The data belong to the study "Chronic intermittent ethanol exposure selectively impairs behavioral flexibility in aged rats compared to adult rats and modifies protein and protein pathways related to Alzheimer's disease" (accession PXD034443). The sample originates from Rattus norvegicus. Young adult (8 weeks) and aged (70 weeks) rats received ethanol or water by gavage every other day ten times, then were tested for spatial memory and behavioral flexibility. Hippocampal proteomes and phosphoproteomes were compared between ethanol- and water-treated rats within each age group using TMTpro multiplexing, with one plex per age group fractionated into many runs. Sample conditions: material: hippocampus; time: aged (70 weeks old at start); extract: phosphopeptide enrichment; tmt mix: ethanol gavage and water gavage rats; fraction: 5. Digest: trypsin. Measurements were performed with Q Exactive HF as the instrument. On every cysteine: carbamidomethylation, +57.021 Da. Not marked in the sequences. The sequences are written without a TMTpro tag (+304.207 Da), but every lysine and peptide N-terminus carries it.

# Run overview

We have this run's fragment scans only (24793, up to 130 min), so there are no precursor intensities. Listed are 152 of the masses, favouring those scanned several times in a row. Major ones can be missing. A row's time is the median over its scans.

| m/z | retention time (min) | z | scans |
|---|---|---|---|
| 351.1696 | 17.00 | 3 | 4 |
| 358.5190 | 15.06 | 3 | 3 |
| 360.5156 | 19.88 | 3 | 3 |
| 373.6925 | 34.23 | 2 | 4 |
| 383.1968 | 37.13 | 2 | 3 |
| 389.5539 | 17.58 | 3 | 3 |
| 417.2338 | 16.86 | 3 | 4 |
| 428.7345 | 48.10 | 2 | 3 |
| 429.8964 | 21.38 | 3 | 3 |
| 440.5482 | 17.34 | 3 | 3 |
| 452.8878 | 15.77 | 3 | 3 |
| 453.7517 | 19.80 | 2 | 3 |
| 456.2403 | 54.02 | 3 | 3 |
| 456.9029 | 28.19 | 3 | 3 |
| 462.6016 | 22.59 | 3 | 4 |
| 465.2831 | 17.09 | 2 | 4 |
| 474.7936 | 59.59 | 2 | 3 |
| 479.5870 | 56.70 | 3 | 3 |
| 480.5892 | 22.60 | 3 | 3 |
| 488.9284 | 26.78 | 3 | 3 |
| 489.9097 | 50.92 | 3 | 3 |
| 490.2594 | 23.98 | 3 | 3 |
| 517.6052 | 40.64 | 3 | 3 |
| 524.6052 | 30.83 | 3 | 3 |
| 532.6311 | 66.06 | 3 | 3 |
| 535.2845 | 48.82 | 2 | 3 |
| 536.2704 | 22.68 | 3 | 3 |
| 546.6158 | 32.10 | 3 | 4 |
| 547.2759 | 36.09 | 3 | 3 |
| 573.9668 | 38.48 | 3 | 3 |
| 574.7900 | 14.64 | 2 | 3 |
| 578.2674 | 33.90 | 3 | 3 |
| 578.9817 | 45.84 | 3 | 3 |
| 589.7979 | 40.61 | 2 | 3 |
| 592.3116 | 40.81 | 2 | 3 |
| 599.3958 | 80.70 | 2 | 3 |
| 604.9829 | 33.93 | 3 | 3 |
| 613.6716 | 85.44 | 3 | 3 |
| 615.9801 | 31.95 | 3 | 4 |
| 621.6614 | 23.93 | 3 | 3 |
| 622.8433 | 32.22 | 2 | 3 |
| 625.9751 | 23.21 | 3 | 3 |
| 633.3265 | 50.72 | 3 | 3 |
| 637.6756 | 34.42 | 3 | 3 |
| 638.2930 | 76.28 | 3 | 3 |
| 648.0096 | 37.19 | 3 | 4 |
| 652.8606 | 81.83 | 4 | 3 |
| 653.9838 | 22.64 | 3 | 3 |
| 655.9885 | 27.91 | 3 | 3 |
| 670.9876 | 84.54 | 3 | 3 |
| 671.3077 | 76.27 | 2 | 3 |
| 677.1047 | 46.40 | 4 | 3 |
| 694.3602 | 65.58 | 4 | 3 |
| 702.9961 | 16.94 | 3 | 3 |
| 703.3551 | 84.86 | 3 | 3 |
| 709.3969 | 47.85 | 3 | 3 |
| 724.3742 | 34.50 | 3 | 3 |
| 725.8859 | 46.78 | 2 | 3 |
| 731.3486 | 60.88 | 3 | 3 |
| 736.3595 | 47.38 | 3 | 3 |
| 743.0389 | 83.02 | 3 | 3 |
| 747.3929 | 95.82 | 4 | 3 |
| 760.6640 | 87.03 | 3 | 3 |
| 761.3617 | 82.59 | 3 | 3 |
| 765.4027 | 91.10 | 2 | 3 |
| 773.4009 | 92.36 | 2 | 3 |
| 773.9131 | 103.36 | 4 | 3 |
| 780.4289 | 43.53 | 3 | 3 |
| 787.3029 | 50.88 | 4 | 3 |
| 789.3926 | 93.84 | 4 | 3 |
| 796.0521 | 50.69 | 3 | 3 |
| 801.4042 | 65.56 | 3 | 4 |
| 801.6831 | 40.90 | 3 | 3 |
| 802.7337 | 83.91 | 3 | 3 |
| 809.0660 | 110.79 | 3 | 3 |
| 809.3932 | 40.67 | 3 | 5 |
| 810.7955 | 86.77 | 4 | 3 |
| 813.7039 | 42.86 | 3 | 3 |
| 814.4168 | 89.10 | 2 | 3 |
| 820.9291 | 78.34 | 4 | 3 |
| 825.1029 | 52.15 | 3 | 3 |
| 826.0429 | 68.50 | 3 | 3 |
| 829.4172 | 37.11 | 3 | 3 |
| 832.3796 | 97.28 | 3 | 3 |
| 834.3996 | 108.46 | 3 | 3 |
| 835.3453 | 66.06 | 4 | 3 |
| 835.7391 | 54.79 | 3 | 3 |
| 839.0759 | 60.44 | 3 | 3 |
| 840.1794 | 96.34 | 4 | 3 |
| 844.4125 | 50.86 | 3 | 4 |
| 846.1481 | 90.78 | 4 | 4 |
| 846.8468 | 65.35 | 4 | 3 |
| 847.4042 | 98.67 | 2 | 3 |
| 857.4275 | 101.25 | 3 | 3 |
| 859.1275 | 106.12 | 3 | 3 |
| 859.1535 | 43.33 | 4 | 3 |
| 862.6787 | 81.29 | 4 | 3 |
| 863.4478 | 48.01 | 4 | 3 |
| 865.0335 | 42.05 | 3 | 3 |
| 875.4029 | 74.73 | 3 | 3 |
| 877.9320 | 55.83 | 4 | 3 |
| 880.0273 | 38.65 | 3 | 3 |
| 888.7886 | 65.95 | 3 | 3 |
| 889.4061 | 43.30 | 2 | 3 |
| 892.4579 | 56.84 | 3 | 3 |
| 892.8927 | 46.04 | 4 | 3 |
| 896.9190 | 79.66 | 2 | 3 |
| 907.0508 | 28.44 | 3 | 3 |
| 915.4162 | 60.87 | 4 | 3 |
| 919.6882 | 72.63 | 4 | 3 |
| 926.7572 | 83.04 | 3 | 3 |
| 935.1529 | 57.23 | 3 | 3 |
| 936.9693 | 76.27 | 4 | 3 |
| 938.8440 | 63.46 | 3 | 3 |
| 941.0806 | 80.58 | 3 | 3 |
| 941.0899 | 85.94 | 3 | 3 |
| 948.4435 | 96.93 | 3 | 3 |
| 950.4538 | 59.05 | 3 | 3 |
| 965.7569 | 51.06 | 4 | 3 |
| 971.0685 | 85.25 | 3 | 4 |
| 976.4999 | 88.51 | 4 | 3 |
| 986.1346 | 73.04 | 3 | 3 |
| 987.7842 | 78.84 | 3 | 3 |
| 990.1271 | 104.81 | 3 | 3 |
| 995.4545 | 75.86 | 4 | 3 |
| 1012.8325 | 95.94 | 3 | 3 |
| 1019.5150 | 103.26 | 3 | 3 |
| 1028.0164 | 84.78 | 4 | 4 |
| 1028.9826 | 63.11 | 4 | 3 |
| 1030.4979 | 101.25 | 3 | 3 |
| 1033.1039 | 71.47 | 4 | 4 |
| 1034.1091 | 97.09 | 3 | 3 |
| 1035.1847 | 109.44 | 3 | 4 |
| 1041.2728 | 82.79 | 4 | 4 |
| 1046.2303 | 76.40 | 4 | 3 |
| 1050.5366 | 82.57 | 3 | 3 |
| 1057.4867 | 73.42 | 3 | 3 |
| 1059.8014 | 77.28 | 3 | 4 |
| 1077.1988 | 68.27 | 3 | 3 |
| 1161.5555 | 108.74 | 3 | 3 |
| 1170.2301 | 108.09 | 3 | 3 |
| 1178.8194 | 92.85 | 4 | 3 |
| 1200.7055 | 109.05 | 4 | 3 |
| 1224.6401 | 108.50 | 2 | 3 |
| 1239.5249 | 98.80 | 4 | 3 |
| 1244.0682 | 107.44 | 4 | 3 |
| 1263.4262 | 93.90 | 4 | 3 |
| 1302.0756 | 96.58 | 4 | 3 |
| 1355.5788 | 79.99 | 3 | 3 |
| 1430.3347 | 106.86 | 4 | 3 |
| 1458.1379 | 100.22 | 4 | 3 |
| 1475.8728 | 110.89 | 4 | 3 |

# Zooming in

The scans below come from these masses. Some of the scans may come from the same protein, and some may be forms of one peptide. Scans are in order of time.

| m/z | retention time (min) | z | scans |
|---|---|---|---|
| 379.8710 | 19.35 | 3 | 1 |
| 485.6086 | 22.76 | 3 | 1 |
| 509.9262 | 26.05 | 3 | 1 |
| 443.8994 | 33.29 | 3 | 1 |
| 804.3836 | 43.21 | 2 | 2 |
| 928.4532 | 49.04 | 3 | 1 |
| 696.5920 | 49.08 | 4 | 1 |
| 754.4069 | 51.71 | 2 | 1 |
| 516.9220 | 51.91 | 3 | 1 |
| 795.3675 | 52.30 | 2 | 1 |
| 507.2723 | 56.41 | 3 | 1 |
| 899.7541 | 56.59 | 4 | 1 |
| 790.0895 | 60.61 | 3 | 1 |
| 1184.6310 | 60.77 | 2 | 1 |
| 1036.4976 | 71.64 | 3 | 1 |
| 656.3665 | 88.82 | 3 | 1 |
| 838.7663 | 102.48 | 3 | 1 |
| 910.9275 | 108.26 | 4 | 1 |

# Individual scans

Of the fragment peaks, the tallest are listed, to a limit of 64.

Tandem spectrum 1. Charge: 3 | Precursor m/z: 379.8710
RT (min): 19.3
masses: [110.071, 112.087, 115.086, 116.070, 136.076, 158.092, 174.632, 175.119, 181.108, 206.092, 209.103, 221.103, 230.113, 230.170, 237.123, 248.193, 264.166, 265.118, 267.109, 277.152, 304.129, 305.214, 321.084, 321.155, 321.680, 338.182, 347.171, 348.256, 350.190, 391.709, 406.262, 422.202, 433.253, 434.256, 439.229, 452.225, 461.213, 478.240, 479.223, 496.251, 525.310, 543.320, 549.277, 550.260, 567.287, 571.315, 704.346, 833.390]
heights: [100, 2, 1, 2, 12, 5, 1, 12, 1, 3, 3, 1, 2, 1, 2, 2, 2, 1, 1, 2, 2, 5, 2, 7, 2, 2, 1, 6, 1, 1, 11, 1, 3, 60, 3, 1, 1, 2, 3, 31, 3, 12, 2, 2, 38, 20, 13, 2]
Peptide call: EHAGTYR
How sure: 99%
Protein: Intercellular adhesion molecule 5 (Icam5, D4A435)
Peak identities:
110.071 → immonium H
112.087 → immonium R-NH3
136.076 → immonium Y
158.092 → y1-NH3
175.119 → y1
181.108 → int HA-CO
209.103 → int HA
230.113 → int AGT
237.123 → int TY-CO
265.118 → int TY
277.152 → b2-H2O^2
305.214 → intact tag
321.155 → y2-NH3
321.680 → b3^2
338.182 → y2
350.190 → b4^2
391.709 → b5-H2O^2
406.262 → a1
422.202 → y3-NH3
434.256 → b1
439.229 → y3
478.240 → y4-H2O
479.223 → y4-NH3
496.251 → y4
543.320 → a2
549.277 → y5-H2O
550.260 → y5-NH3
567.287 → y5
571.315 → b2
704.346 → y6

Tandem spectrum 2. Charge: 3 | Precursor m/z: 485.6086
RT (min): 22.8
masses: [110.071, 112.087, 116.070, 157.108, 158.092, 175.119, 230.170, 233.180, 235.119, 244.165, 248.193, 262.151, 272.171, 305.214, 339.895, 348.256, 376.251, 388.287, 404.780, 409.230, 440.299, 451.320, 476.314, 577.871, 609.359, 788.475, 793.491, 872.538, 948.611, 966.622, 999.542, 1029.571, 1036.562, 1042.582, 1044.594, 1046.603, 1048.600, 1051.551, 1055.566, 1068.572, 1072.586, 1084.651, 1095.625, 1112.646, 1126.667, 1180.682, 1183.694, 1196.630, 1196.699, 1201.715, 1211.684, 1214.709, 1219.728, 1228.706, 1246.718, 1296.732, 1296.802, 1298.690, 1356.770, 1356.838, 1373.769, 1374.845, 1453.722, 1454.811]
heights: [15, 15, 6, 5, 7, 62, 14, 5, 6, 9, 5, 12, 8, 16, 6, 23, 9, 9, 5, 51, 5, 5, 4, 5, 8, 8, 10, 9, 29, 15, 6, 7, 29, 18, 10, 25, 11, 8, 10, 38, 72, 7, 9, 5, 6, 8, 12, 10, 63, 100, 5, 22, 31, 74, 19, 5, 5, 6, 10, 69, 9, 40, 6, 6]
Peptide call: AKAS(+79.97)PHR
How sure: 60%
Protein: Junction mediating and regulatory protein, p53 cofactor (Jmy, M0R8J3), if the peptide is right
Peak identities:
110.071 → immonium H
112.087 → immonium R-NH3
157.108 → y1-H2O
158.092 → y1-NH3
175.119 → y1
305.214 → intact tag
348.256 → a1
376.251 → b1
404.780 → b2^2
409.230 → y3
440.299 → b3^2
948.611 → b4-H3PO4
1454.811 → precursor

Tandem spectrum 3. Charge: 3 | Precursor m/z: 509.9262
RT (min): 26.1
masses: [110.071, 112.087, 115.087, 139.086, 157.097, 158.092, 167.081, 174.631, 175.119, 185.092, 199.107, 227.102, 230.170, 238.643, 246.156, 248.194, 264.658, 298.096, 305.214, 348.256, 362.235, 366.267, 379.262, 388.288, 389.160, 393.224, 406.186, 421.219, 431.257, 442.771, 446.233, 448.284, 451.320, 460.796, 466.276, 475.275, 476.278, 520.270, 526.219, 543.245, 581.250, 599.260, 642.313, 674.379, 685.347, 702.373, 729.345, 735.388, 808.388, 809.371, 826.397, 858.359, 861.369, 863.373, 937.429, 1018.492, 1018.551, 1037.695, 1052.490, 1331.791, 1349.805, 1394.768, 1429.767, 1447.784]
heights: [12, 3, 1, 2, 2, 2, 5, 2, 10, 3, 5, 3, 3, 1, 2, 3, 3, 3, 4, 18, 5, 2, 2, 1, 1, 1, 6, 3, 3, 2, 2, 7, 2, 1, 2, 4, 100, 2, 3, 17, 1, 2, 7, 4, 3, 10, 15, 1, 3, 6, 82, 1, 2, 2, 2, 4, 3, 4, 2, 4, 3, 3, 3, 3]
Peptide call: GNPEPSVHCAR
How sure: 99%
Protein: Intercellular adhesion molecule 5 (Icam5, D4A435)
Peak identities:
110.071 → immonium H
112.087 → immonium R-NH3
157.097 → int PS-CO
158.092 → y1-NH3
167.081 → int PS-H2O
175.119 → y1
185.092 → int PS
199.107 → int PE-CO
227.102 → int PE
246.156 → y2
298.096 → int HC
305.214 → intact tag
362.235 → b1
389.160 → y3-NH3
406.186 → y3
421.219 → int PSVH
448.284 → a2
476.278 → b2
526.219 → y4-NH3
543.245 → y4
581.250 → int PSVHC
642.313 → y5
674.379 → a4
685.347 → b4-NH3
702.373 → b4
729.345 → y6
808.388 → y7-H2O
809.371 → y7-NH3
826.397 → y7
937.429 → y8-H2O
1052.490 → y9

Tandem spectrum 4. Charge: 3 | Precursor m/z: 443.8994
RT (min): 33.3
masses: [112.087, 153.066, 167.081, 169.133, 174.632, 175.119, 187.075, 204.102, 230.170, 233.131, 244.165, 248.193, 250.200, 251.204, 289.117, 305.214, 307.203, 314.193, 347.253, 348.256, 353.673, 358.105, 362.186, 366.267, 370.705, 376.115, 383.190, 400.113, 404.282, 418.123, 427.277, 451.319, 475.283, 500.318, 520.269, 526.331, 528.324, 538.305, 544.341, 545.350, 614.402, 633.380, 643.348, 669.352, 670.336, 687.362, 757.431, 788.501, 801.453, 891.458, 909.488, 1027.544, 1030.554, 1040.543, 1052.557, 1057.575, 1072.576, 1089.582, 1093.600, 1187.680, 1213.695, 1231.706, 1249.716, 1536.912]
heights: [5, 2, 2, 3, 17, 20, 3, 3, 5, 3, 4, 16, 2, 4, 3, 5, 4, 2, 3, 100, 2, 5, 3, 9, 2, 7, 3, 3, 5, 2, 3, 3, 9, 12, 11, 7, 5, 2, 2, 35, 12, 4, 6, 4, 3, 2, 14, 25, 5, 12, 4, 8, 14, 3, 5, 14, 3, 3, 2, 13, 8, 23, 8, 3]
Peptide call: TS(+79.97)PDTLRR
How sure: 70%
Other contenders: T(+79.97)SPDTLRR 20%
The peaks do not settle the modification site.
Protein: Serine/arginine-rich splicing factor 2 (Srsf2, Q6PDU1)
Peak identities for the leading candidate:
112.087 → immonium R-NH3
175.119 → y1
305.214 → intact tag
314.193 → y2-NH3
370.705 → y6-NH3^2
427.277 → y3-NH3
475.283 → b2-H3PO4
528.324 → y4-NH3
545.350 → y4
643.348 → y5-NH3
687.362 → b4-H3PO4
757.431 → y6

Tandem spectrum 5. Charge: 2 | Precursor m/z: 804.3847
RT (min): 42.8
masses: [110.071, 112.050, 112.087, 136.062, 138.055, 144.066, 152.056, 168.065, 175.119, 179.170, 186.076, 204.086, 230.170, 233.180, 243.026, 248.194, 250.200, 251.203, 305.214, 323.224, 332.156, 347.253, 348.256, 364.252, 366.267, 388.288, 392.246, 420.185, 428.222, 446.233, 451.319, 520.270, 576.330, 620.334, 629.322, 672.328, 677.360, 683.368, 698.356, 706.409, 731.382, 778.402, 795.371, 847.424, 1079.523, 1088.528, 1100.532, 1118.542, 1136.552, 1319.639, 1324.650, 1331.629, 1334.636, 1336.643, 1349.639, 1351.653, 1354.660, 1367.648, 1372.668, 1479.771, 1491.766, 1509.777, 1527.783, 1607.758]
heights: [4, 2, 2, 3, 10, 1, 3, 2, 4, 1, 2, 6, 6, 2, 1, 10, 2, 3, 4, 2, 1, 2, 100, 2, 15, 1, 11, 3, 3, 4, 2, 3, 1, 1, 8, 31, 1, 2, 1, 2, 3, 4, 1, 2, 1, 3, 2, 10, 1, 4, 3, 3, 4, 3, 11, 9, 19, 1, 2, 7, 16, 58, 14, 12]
Peptide call: SPSSS(+79.97)TGSIASSR
How sure: 55%
Other contenders: SPSS(+79.97)STGSIASSR 35%
The peaks do not settle the modification site.
Protein: ADAM metallopeptidase domain 22 (Adam22, A0A8I6AMW2)
Peak identities for the leading candidate:
112.087 → immonium R-NH3
175.119 → y1
305.214 → intact tag
332.156 → y3-NH3
364.252 → a1
392.246 → b1
576.330 → b3
620.334 → y6
677.360 → y7
778.402 → y8
795.371 → precursor-H2O^2
847.424 → y9-H3PO4
1118.542 → y12-H3PO4
1607.758 → precursor

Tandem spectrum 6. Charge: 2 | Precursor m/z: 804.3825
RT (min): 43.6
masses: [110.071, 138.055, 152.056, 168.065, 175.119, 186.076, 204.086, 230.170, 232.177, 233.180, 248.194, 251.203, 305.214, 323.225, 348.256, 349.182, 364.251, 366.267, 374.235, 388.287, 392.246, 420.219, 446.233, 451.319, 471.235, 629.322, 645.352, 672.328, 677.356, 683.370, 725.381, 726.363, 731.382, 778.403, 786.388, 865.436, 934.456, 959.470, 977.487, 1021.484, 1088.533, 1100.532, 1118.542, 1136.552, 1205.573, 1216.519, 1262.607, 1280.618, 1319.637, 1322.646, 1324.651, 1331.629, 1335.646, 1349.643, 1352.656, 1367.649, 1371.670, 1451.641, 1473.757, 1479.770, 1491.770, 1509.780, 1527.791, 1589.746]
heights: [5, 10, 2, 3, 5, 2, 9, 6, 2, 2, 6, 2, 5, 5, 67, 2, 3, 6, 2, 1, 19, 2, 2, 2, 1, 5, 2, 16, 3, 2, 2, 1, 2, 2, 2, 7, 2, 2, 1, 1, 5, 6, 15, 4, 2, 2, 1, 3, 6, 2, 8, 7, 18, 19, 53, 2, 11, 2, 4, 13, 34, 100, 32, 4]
Peptide call: SPSS(+79.97)STGSIASSR
How sure: 75%
Other contenders: SPS(+79.97)SSTGSIASSR 25%
The peaks do not settle the modification site.
Protein: ADAM metallopeptidase domain 22 (Adam22, A0A8I6AMW2)
Peak identities for the leading candidate:
175.119 → y1
305.214 → intact tag
349.182 → y3
364.251 → a1
392.246 → b1
420.219 → y4
645.352 → b4-H3PO4
677.356 → y7
778.403 → y8
865.436 → y9
934.456 → y10-H3PO4
977.487 → b8-H3PO4
1021.484 → y11-H3PO4
1118.542 → y12-H3PO4
1216.519 → y12

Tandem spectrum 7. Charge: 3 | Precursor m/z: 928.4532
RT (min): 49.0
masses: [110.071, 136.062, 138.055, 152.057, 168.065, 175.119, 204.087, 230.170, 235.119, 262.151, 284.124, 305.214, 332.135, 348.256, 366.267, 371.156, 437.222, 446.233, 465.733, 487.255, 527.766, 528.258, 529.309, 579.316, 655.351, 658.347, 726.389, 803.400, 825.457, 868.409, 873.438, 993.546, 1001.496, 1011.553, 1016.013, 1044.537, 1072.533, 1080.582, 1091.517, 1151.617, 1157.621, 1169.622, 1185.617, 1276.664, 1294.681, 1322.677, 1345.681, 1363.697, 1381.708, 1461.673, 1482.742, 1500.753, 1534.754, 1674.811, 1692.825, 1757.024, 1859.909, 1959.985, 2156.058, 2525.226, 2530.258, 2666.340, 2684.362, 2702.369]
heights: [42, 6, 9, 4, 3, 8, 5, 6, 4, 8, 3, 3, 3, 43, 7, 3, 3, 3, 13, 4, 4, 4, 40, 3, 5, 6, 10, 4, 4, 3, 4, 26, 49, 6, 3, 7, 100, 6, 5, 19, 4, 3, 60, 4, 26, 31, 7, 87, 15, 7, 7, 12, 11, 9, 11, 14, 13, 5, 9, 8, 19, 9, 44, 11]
Peptide call: SEHTNGAALHPDASPAVAGS(+79.97)PAVSR
How sure: 99%
Protein: Junctophilin (Jph3, D3ZWH2)
Peak identities:
110.071 → immonium H
175.119 → y1
235.119 → int HP
262.151 → y2
284.124 → int PDA
305.214 → intact tag
371.156 → int PDAS
437.222 → b5^2
465.733 → b6^2
527.766 → b8-H2O^2
528.258 → b8-NH3^2
529.309 → y5
655.351 → y7-H3PO4
658.347 → b3
726.389 → y8-H3PO4
803.400 → b13^2
825.457 → y9-H3PO4
873.438 → b5
993.546 → y11-H3PO4
1001.496 → b7
1016.013 → b18^2
1044.537 → a8
1072.533 → b8
1080.582 → y12-H3PO4
1091.517 → y11
1151.617 → y13-H3PO4
1157.621 → a9
1185.617 → b9
1294.681 → a10
1322.677 → b10
1363.697 → y15-H3PO4
1461.673 → y15
1500.753 → y16-H3PO4
1534.754 → b12
1674.811 → b14-H2O
1692.825 → b14
1959.985 → b17

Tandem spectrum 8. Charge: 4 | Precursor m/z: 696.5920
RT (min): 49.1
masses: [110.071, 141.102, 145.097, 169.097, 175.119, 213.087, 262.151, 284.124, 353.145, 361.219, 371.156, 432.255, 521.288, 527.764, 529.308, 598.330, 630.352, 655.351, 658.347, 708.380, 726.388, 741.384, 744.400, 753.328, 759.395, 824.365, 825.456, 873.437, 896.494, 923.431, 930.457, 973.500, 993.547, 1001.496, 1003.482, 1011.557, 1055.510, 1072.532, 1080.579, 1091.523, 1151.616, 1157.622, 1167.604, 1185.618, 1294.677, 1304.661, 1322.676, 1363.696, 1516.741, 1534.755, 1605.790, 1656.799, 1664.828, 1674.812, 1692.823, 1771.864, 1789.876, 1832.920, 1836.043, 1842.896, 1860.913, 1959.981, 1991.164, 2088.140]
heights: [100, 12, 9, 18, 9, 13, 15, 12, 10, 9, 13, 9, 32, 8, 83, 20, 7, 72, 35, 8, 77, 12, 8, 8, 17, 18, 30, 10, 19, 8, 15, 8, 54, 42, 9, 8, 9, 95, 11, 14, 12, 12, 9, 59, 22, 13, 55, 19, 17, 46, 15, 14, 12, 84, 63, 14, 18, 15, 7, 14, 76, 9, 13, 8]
Same neutral mass as scan 7, in a different charge state and at about the same time. The peaks in common include that scan's b10, b12, b14, b17, y1, y2, y5 and y11.
Peptide call: SEHTNGAALHPDASPAVAGS(+79.97)PAVSR
How sure: 99%
Protein: Junctophilin (Jph3, D3ZWH2)
Peak identities:
110.071 → immonium H
141.102 → int PA-CO
169.097 → int PA
175.119 → y1
213.087 → int PD
262.151 → y2
284.124 → int PDA
361.219 → y3
371.156 → int PDAS
432.255 → y4
521.288 → b2
527.764 → b8-H2O^2
529.308 → y5
598.330 → y6-H3PO4
630.352 → a3
655.351 → y7-H3PO4
658.347 → b3
726.388 → y8-H3PO4
741.384 → b4-H2O
753.328 → y7
759.395 → b4
824.365 → y8
825.456 → y9-H3PO4
873.437 → b5
896.494 → y10-H3PO4
923.431 → y9
930.457 → b6
973.500 → a7
993.547 → y11-H3PO4
1001.496 → b7
1055.510 → b8-NH3
1072.532 → b8
1080.579 → y12-H3PO4
1091.523 → y11
1151.616 → y13-H3PO4
1157.622 → a9
1167.604 → b9-H2O
1185.618 → b9
1294.677 → a10
1304.661 → b10-H2O
1322.676 → b10
1363.696 → y15-H3PO4
1516.741 → b12-H2O
1534.755 → b12
1605.790 → b13
1664.828 → a14
1674.812 → b14-H2O
1692.823 → b14
1771.864 → b15-H2O
1789.876 → b15
1832.920 → a16
1842.896 → b16-H2O
1860.913 → b16
1959.981 → b17

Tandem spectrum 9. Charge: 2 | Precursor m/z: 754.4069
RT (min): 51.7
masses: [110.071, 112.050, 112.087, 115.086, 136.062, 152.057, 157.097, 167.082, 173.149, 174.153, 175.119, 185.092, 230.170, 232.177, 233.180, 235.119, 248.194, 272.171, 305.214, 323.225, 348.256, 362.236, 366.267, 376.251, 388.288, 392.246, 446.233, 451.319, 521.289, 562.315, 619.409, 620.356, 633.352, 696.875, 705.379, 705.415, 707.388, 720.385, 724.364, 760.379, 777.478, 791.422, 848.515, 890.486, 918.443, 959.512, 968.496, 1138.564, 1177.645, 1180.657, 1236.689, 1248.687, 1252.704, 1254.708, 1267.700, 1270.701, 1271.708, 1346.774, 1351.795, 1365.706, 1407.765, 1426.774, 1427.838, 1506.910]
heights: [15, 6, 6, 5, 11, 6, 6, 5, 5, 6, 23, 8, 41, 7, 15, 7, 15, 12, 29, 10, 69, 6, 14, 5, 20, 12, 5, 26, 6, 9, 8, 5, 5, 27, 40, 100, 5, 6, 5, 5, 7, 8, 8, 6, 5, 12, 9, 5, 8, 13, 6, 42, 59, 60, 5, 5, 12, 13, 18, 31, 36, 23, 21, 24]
Peptide call: GAEASAVS(+79.97)K
How sure: 99%
Protein: MARCKS-related protein (Marcksl1, Q9EPH2)
Peak identities:
305.214 → intact tag
362.236 → b1
451.319 → y1
562.315 → b3
619.409 → y3-H3PO4
633.352 → b4
705.415 → precursor-H3PO4^2
720.385 → b5
777.478 → y5-H3PO4
791.422 → b6
848.515 → y6-H3PO4
890.486 → b7
959.512 → b8-H3PO4

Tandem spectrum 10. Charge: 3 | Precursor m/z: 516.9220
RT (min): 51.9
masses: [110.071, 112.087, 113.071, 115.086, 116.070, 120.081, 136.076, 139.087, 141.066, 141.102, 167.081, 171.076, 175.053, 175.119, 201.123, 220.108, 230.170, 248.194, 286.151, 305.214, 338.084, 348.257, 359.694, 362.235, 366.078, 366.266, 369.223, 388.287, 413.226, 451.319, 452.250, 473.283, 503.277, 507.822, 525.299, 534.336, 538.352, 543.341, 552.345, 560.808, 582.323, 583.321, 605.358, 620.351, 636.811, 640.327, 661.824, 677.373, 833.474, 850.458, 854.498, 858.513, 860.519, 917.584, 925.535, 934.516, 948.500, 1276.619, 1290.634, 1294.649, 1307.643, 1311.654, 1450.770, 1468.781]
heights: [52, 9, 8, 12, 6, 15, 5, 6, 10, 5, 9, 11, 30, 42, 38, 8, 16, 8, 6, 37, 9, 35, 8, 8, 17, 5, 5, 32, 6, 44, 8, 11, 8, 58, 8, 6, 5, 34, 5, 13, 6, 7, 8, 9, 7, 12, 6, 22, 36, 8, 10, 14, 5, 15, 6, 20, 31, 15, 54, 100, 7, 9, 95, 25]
Peptide call: S(+79.97)EDRGFGLQR
How sure: 99%
Protein: Junctophilin (Jph3, D3ZWH2)
Peak identities:
112.087 → immonium R-NH3
120.081 → immonium F
175.119 → y1
286.151 → y2-NH3
305.214 → intact tag
473.283 → y4
503.277 → b2-H3PO4
620.351 → y5
677.373 → y6
833.474 → y7
948.500 → y8

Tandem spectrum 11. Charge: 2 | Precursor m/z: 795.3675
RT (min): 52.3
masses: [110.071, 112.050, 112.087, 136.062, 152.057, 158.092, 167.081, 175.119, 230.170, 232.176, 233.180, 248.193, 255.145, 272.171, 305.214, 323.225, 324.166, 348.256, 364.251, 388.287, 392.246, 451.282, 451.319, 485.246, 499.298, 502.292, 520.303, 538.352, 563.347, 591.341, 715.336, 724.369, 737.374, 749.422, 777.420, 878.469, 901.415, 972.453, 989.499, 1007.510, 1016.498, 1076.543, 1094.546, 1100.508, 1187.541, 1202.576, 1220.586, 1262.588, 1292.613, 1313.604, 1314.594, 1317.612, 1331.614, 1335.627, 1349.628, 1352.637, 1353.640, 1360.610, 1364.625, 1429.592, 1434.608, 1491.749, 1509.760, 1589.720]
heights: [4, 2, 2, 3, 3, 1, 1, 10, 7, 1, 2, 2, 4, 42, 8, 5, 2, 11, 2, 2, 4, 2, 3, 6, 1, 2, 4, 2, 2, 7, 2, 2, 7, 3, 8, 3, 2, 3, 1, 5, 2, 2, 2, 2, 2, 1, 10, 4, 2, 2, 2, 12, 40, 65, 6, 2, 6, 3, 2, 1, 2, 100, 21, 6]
Peptide call: SQAWTESGS(+79.97)PR
How sure: 98%
Protein: Junction mediating and regulatory protein, p53 cofactor (Jmy, M0R8J3)
Peak identities:
112.087 → immonium R-NH3
158.092 → y1-NH3
175.119 → y1
255.145 → y2-NH3
272.171 → y2
305.214 → intact tag
364.251 → a1
392.246 → b1
485.246 → y5-H3PO4
502.292 → b2-H2O
520.303 → b2
563.347 → a3
591.341 → b3
715.336 → y7-H3PO4
749.422 → a4
777.420 → b4
878.469 → b5
901.415 → y8-H3PO4
972.453 → y9-H3PO4
989.499 → b6-H2O
1007.510 → b6
1094.546 → b7
1100.508 → y10-H3PO4
1220.586 → b9-H3PO4
1589.720 → precursor

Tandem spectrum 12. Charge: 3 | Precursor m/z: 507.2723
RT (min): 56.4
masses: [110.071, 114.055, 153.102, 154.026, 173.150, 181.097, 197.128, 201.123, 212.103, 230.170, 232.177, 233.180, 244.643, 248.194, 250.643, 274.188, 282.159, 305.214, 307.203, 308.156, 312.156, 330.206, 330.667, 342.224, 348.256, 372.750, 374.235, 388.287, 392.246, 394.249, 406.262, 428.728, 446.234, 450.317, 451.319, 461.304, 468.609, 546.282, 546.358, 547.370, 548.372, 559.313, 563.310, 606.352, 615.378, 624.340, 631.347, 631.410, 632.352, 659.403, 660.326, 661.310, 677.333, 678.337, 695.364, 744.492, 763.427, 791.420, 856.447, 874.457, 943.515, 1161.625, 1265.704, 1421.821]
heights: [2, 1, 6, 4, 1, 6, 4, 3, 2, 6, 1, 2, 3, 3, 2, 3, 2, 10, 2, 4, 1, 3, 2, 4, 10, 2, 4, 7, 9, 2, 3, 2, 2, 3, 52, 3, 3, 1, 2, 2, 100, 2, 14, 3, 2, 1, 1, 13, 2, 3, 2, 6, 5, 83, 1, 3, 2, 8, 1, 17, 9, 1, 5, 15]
Peptide call: SNGDLT(+79.97)PK
How sure: 99%
Protein: MARCKS-related protein (Marcksl1, Q9EPH2)
Peak identities:
305.214 → intact tag
372.750 → y4-H3PO4^2
392.246 → b1
451.319 → y1
546.282 → b3-NH3
548.372 → y2
563.310 → b3
631.410 → y3-H3PO4
660.326 → b4-H2O
661.310 → b4-NH3
678.337 → b4
744.492 → y4-H3PO4
763.427 → a5
791.420 → b5
874.457 → b6-H3PO4

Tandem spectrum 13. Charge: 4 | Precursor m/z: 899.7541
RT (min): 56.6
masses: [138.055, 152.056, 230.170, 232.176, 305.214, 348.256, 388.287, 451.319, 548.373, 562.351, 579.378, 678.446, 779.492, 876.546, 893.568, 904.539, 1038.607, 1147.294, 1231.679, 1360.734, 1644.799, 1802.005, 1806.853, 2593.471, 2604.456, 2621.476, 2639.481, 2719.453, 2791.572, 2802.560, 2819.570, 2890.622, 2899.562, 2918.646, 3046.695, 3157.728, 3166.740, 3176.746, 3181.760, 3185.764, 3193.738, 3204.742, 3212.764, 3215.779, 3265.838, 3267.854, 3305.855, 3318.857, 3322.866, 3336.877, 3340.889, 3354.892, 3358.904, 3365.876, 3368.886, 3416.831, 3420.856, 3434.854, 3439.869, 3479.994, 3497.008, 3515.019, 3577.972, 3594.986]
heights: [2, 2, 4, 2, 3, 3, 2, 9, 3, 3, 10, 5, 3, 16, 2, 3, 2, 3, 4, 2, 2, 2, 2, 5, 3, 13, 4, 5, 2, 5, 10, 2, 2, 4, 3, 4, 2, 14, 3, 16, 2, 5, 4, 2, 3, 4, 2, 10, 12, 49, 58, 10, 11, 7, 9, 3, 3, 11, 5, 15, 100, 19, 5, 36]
Peptide call: S(+79.97)KSQNKENLRPASSAEPTVQK
How sure: 40%
Other contenders: SKS(+79.97)QNKENLRPASSAEPTVQK 40%
The peaks do not settle the modification site.
Protein: Junctophilin (Jph3, D3ZWH2)
Peak identities for the leading candidate:
305.214 → intact tag
451.319 → y1
562.351 → y2-NH3
579.378 → y2
678.446 → y3
779.492 → y4
876.546 → y5
893.568 → b3-H3PO4
1360.734 → b16^2
1802.005 → y14

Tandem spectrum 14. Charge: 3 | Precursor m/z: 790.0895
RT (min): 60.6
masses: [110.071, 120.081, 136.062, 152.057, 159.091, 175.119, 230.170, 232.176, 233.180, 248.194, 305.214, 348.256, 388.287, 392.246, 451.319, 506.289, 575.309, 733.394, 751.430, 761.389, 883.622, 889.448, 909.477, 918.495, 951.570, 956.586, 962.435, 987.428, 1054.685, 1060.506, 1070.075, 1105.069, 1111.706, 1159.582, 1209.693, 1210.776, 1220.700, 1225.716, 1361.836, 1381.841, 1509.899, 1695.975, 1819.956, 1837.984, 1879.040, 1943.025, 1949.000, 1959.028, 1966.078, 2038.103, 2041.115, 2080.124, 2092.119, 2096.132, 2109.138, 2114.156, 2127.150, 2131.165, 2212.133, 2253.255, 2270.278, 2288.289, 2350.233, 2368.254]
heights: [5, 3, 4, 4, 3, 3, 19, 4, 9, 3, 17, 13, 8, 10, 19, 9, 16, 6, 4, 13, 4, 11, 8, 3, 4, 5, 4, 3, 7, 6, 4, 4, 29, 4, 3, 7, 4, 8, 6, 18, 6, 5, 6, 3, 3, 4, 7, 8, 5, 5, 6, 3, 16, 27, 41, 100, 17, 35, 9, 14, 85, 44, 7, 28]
Peptide call: SNS(+79.97)WQGNVGGNKK
How sure: 99%
Protein: ADAM metallopeptidase domain 22 (Adam22, A0A8I6AMW2)
Peak identities:
159.091 → immonium W
305.214 → intact tag
392.246 → b1
451.319 → y1
506.289 → b2
575.309 → b3-H3PO4
761.389 → b4-H3PO4
883.622 → y2
889.448 → b5-H3PO4
987.428 → b5
1054.685 → y4
1060.506 → b7-H3PO4
1111.706 → y5
1159.582 → b8-H3PO4
1210.776 → y6
1381.841 → y8
1509.899 → y9
1695.975 → y10
1819.956 → b12-H3PO4
1879.040 → y12-H3PO4
2368.254 → precursor

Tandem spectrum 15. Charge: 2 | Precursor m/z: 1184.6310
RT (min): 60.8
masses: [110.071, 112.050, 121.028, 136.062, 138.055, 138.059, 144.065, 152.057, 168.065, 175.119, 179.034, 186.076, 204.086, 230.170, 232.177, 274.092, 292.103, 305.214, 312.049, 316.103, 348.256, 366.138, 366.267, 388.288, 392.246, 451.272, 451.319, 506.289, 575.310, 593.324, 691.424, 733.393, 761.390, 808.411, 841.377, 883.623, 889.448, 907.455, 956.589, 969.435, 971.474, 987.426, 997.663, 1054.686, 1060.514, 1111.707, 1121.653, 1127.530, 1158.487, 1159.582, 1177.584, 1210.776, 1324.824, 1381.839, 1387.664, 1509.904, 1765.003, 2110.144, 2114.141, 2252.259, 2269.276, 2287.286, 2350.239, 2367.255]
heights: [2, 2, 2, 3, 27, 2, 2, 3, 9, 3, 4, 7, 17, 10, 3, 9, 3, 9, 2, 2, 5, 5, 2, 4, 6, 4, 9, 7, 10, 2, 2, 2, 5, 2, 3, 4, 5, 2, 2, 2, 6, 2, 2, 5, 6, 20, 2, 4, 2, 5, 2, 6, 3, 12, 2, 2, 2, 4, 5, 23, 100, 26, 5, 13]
The same neutral mass as scan 14, at another charge and at about the same time. The peaks in common include scan 14's b5, y1, y2, y4, y5, y6, y8 and y9.
Peptide call: SNS(+79.97)WQGNVGGNKK
How sure: 99%
Protein: ADAM metallopeptidase domain 22 (Adam22, A0A8I6AMW2)
Peak identities:
305.214 → intact tag
392.246 → b1
451.319 → y1
506.289 → b2
575.310 → b3-H3PO4
691.424 → y8^2
761.390 → b4-H3PO4
883.623 → y2
889.448 → b5-H3PO4
987.426 → b5
997.663 → y3
1054.686 → y4
1060.514 → b7-H3PO4
1111.707 → y5
1158.487 → b7
1159.582 → b8-H3PO4
1210.776 → y6
1324.824 → y7
1381.839 → y8
1387.664 → b11-H3PO4
1509.904 → y9
1765.003 → y11-H3PO4

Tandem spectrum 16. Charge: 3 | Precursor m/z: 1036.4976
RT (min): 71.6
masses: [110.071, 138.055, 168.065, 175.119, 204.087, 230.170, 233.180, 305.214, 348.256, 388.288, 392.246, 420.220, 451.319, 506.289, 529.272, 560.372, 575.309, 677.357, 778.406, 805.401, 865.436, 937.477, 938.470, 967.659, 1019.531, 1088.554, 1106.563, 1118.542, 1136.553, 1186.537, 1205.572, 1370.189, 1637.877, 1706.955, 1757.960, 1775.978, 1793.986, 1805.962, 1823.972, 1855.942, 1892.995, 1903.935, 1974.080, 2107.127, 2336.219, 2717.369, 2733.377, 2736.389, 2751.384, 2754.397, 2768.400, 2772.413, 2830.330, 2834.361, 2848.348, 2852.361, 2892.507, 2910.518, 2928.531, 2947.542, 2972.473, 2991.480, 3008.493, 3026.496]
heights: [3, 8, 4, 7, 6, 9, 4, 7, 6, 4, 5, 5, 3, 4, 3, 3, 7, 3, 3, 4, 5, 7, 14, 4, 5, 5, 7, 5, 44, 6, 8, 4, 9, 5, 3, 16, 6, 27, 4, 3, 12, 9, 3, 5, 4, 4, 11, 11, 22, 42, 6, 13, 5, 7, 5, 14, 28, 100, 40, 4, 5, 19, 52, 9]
Peptide call: SNS(+79.97)TETLSPAKS(+79.97)PSSSTGSIASSR
How sure: 85%
Other contenders: SNST(+79.97)ETLSPAKS(+79.97)PSSSTGSIASSR 10%
The peaks do not settle the modification site.
Protein: ADAM metallopeptidase domain 22 (Adam22, A0A8I6AMW2)
Peak identities for the leading candidate:
175.119 → y1
305.214 → intact tag
392.246 → b1
420.220 → y4
506.289 → b2
575.309 → b3-H3PO4
677.357 → y7
778.406 → y8
805.401 → b5-H3PO4
865.436 → y9
937.477 → b12-H3PO4^2
1019.531 → b7-H3PO4
1106.563 → b8-H3PO4
1118.542 → y12-H2O
1136.553 → y12
1186.537 → b8-H2O
1205.572 → y13-H3PO4
1637.877 → y14-H3PO4
1706.955 → b11-H3PO4
1805.962 → y16-H3PO4
1892.995 → y17-H3PO4
1903.935 → y16
2107.127 → y19-H3PO4

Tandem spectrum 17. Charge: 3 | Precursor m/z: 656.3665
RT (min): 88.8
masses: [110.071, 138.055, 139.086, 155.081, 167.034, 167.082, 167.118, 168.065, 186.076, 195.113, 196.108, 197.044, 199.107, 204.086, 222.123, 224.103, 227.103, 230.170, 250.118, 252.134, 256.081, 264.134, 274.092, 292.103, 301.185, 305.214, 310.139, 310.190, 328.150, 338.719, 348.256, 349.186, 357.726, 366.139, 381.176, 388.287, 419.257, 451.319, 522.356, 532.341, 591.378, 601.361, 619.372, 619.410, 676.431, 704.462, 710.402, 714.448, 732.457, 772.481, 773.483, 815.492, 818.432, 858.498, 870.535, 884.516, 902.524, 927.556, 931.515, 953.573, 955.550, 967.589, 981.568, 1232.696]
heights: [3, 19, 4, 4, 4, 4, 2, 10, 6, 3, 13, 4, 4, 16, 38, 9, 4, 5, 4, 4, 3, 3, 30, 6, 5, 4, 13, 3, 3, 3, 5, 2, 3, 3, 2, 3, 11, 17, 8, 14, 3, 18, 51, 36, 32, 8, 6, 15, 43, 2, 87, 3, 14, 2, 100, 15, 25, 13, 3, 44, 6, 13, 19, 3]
Peptide call: NLSITS(+79.97)PPPGPAK
How sure: 90%
Other contenders: NLSIT(+79.97)SPPPGPAK 5%
The peaks do not settle the modification site.
Protein: Jouberin (Ahi1, Q6DTM3)
Peak identities for the leading candidate:
155.081 → int PG
167.118 → int PP-CO
195.113 → int PP
252.134 → int PPG
305.214 → intact tag
338.719 → y4^2
349.186 → int PPPG
419.257 → b1
451.319 → y1
522.356 → y2
532.341 → b2
591.378 → a3
601.361 → b3-H2O
619.372 → b3
619.410 → y3
676.431 → y4
704.462 → a4
714.448 → b4-H2O
732.457 → b4
773.483 → y5
815.492 → b5-H2O
870.535 → y6
902.524 → b6-H3PO4
967.589 → y7

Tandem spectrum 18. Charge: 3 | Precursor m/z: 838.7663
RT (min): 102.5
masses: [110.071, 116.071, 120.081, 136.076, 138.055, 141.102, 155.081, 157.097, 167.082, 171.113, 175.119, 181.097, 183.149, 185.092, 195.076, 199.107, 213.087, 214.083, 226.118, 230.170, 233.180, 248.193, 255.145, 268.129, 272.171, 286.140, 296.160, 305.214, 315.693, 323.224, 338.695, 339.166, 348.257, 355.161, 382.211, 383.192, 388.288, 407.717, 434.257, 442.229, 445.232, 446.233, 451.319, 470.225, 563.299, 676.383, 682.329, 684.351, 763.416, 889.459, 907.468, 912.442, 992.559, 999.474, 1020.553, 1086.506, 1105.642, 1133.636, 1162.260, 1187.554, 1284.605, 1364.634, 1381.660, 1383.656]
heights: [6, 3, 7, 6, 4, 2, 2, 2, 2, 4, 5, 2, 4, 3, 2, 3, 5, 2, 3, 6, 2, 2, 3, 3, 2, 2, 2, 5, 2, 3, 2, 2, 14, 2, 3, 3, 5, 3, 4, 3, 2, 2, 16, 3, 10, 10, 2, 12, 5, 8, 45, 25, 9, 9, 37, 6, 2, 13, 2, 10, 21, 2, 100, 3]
Peptide call: EELSSGLLPPTSSPMPSPMPR
How sure: 99%
Protein: Microtubule-associated protein (Map4, A0A8I5ZRQ1)
Peak identities:
157.097 → int SP-CO
167.082 → int SP-H2O
171.113 → int GL
175.119 → y1
181.097 → int PT-H2O
185.092 → int SP
199.107 → int PT
255.145 → y2-NH3
268.129 → int PTS-H2O
272.171 → y2
286.140 → int PTS
296.160 → int PPT
305.214 → intact tag
383.192 → int PPTS
434.257 → b1
470.225 → int PPTSS
563.299 → b2
676.383 → b3
682.329 → y13-H2O^2
684.351 → y6
763.416 → b4
889.459 → b6-H2O
907.468 → b6
912.442 → y8
992.559 → a7
999.474 → y9
1020.553 → b7
1086.506 → y10
1105.642 → a8
1133.636 → b8
1187.554 → y11
1284.605 → y12
1364.634 → y13-NH3
1381.660 → y13

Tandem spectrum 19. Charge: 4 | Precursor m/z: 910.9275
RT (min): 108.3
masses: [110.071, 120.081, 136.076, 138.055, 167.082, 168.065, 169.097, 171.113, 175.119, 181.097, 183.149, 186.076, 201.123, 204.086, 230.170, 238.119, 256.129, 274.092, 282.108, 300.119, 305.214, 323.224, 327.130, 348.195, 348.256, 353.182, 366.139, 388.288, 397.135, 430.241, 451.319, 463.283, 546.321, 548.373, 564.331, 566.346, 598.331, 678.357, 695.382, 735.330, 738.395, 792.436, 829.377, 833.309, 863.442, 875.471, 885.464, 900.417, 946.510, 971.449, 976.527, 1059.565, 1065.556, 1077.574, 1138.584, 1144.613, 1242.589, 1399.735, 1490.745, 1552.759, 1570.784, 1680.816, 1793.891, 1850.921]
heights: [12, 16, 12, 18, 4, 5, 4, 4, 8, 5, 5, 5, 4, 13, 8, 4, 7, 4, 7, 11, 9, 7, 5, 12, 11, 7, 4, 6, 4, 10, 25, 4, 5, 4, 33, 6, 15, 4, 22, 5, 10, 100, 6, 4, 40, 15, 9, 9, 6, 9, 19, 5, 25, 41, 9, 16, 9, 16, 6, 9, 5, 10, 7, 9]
Peptide call: GTTPSDLTPDDS(+79.97)PLQSFPASPTAT(+79.97)PPPAPASR
How sure: 75%
Other contenders: GTTPSDLTPDDSPLQS(+79.97)FPASPTAT(+79.97)PPPAPASR 10%
The peaks do not settle the modification site.
Protein: Junctophilin (Jph3, D3ZWH2)
Peak identities for the leading candidate:
120.081 → immonium F
169.097 → int PA
175.119 → y1
238.119 → int PAS-H2O
256.129 → int PAS
282.108 → int PSD-H2O
300.119 → int PSD
305.214 → intact tag
348.195 → y7^2
353.182 → int PASP
430.241 → y4
463.283 → b2
546.321 → b3-H2O
564.331 → b3
598.331 → y6
678.357 → y7-NH3
695.382 → y7
792.436 → y8
863.442 → b6
875.471 → y9-H3PO4
946.510 → y10-H3PO4
976.527 → b7
1059.565 → b8-H2O
1077.574 → b8
1144.613 → y12-H3PO4
1242.589 → y12
1399.735 → y15-H3PO4

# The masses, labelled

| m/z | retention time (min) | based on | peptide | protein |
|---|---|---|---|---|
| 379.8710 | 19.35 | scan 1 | EHAGTYR | Icam5 |
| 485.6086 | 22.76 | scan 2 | AKAS(+79.97)PHR (uncertain) | Jmy, if the peptide is right |
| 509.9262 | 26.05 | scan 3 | GNPEPSVHCAR | Icam5 |
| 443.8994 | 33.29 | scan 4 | TS(+79.97)PDTLRR (site uncertain) | Srsf2 |
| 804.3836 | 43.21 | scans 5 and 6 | SPSS(+79.97)STGSIASSR (site uncertain) | Adam22 |
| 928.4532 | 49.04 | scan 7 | SEHTNGAALHPDASPAVAGS(+79.97)PAVSR | Jph3 |
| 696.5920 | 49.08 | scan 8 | SEHTNGAALHPDASPAVAGS(+79.97)PAVSR | Jph3 |
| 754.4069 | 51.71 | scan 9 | GAEASAVS(+79.97)K | Marcksl1 |
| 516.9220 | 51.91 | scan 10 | S(+79.97)EDRGFGLQR | Jph3 |
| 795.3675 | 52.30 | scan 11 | SQAWTESGS(+79.97)PR | Jmy |
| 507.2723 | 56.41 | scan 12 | SNGDLT(+79.97)PK | Marcksl1 |
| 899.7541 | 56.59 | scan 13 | S(+79.97)KSQNKENLRPASSAEPTVQK (site uncertain) | Jph3 |
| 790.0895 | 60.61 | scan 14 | SNS(+79.97)WQGNVGGNKK | Adam22 |
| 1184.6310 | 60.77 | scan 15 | SNS(+79.97)WQGNVGGNKK | Adam22 |
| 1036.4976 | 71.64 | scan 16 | SNS(+79.97)TETLSPAKS(+79.97)PSSSTGSIASSR (site uncertain) | Adam22 |
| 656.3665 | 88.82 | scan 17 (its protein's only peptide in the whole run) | NLSITS(+79.97)PPPGPAK (site uncertain) | Ahi1 (rests on one peptide) |
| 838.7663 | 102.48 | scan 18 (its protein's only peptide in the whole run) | EELSSGLLPPTSSPMPSPMPR | Map4 (rests on one peptide) |
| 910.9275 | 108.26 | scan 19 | GTTPSDLTPDDS(+79.97)PLQSFPASPTAT(+79.97)PPPAPASR (site uncertain) | Jph3 |

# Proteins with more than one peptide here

- Scans 1 and 3: 2 peptides of Intercellular adhesion molecule 5 (Icam5, D4A435). These scans cover residues 435-445 and 544-550 of its 917 residues.
- Scans 5, 6, 14, 15 and 16: 3 peptides of ADAM metallopeptidase domain 22 (Adam22, A0A8I6AMW2). These scans cover residues 858-870 and 881-904 of its 932 residues.
- Scans 7, 8, 10, 13 and 19: 4 peptides of Junctophilin (Jph3, D3ZWH2). These scans cover residues 169-193, 464-495, 645-654 and 657-677 of its 749 residues.
- Scans 9 and 12: 2 peptides of MARCKS-related protein (Marcksl1, Q9EPH2). These scans cover residues 36-43 and 158-166 of its 199 residues.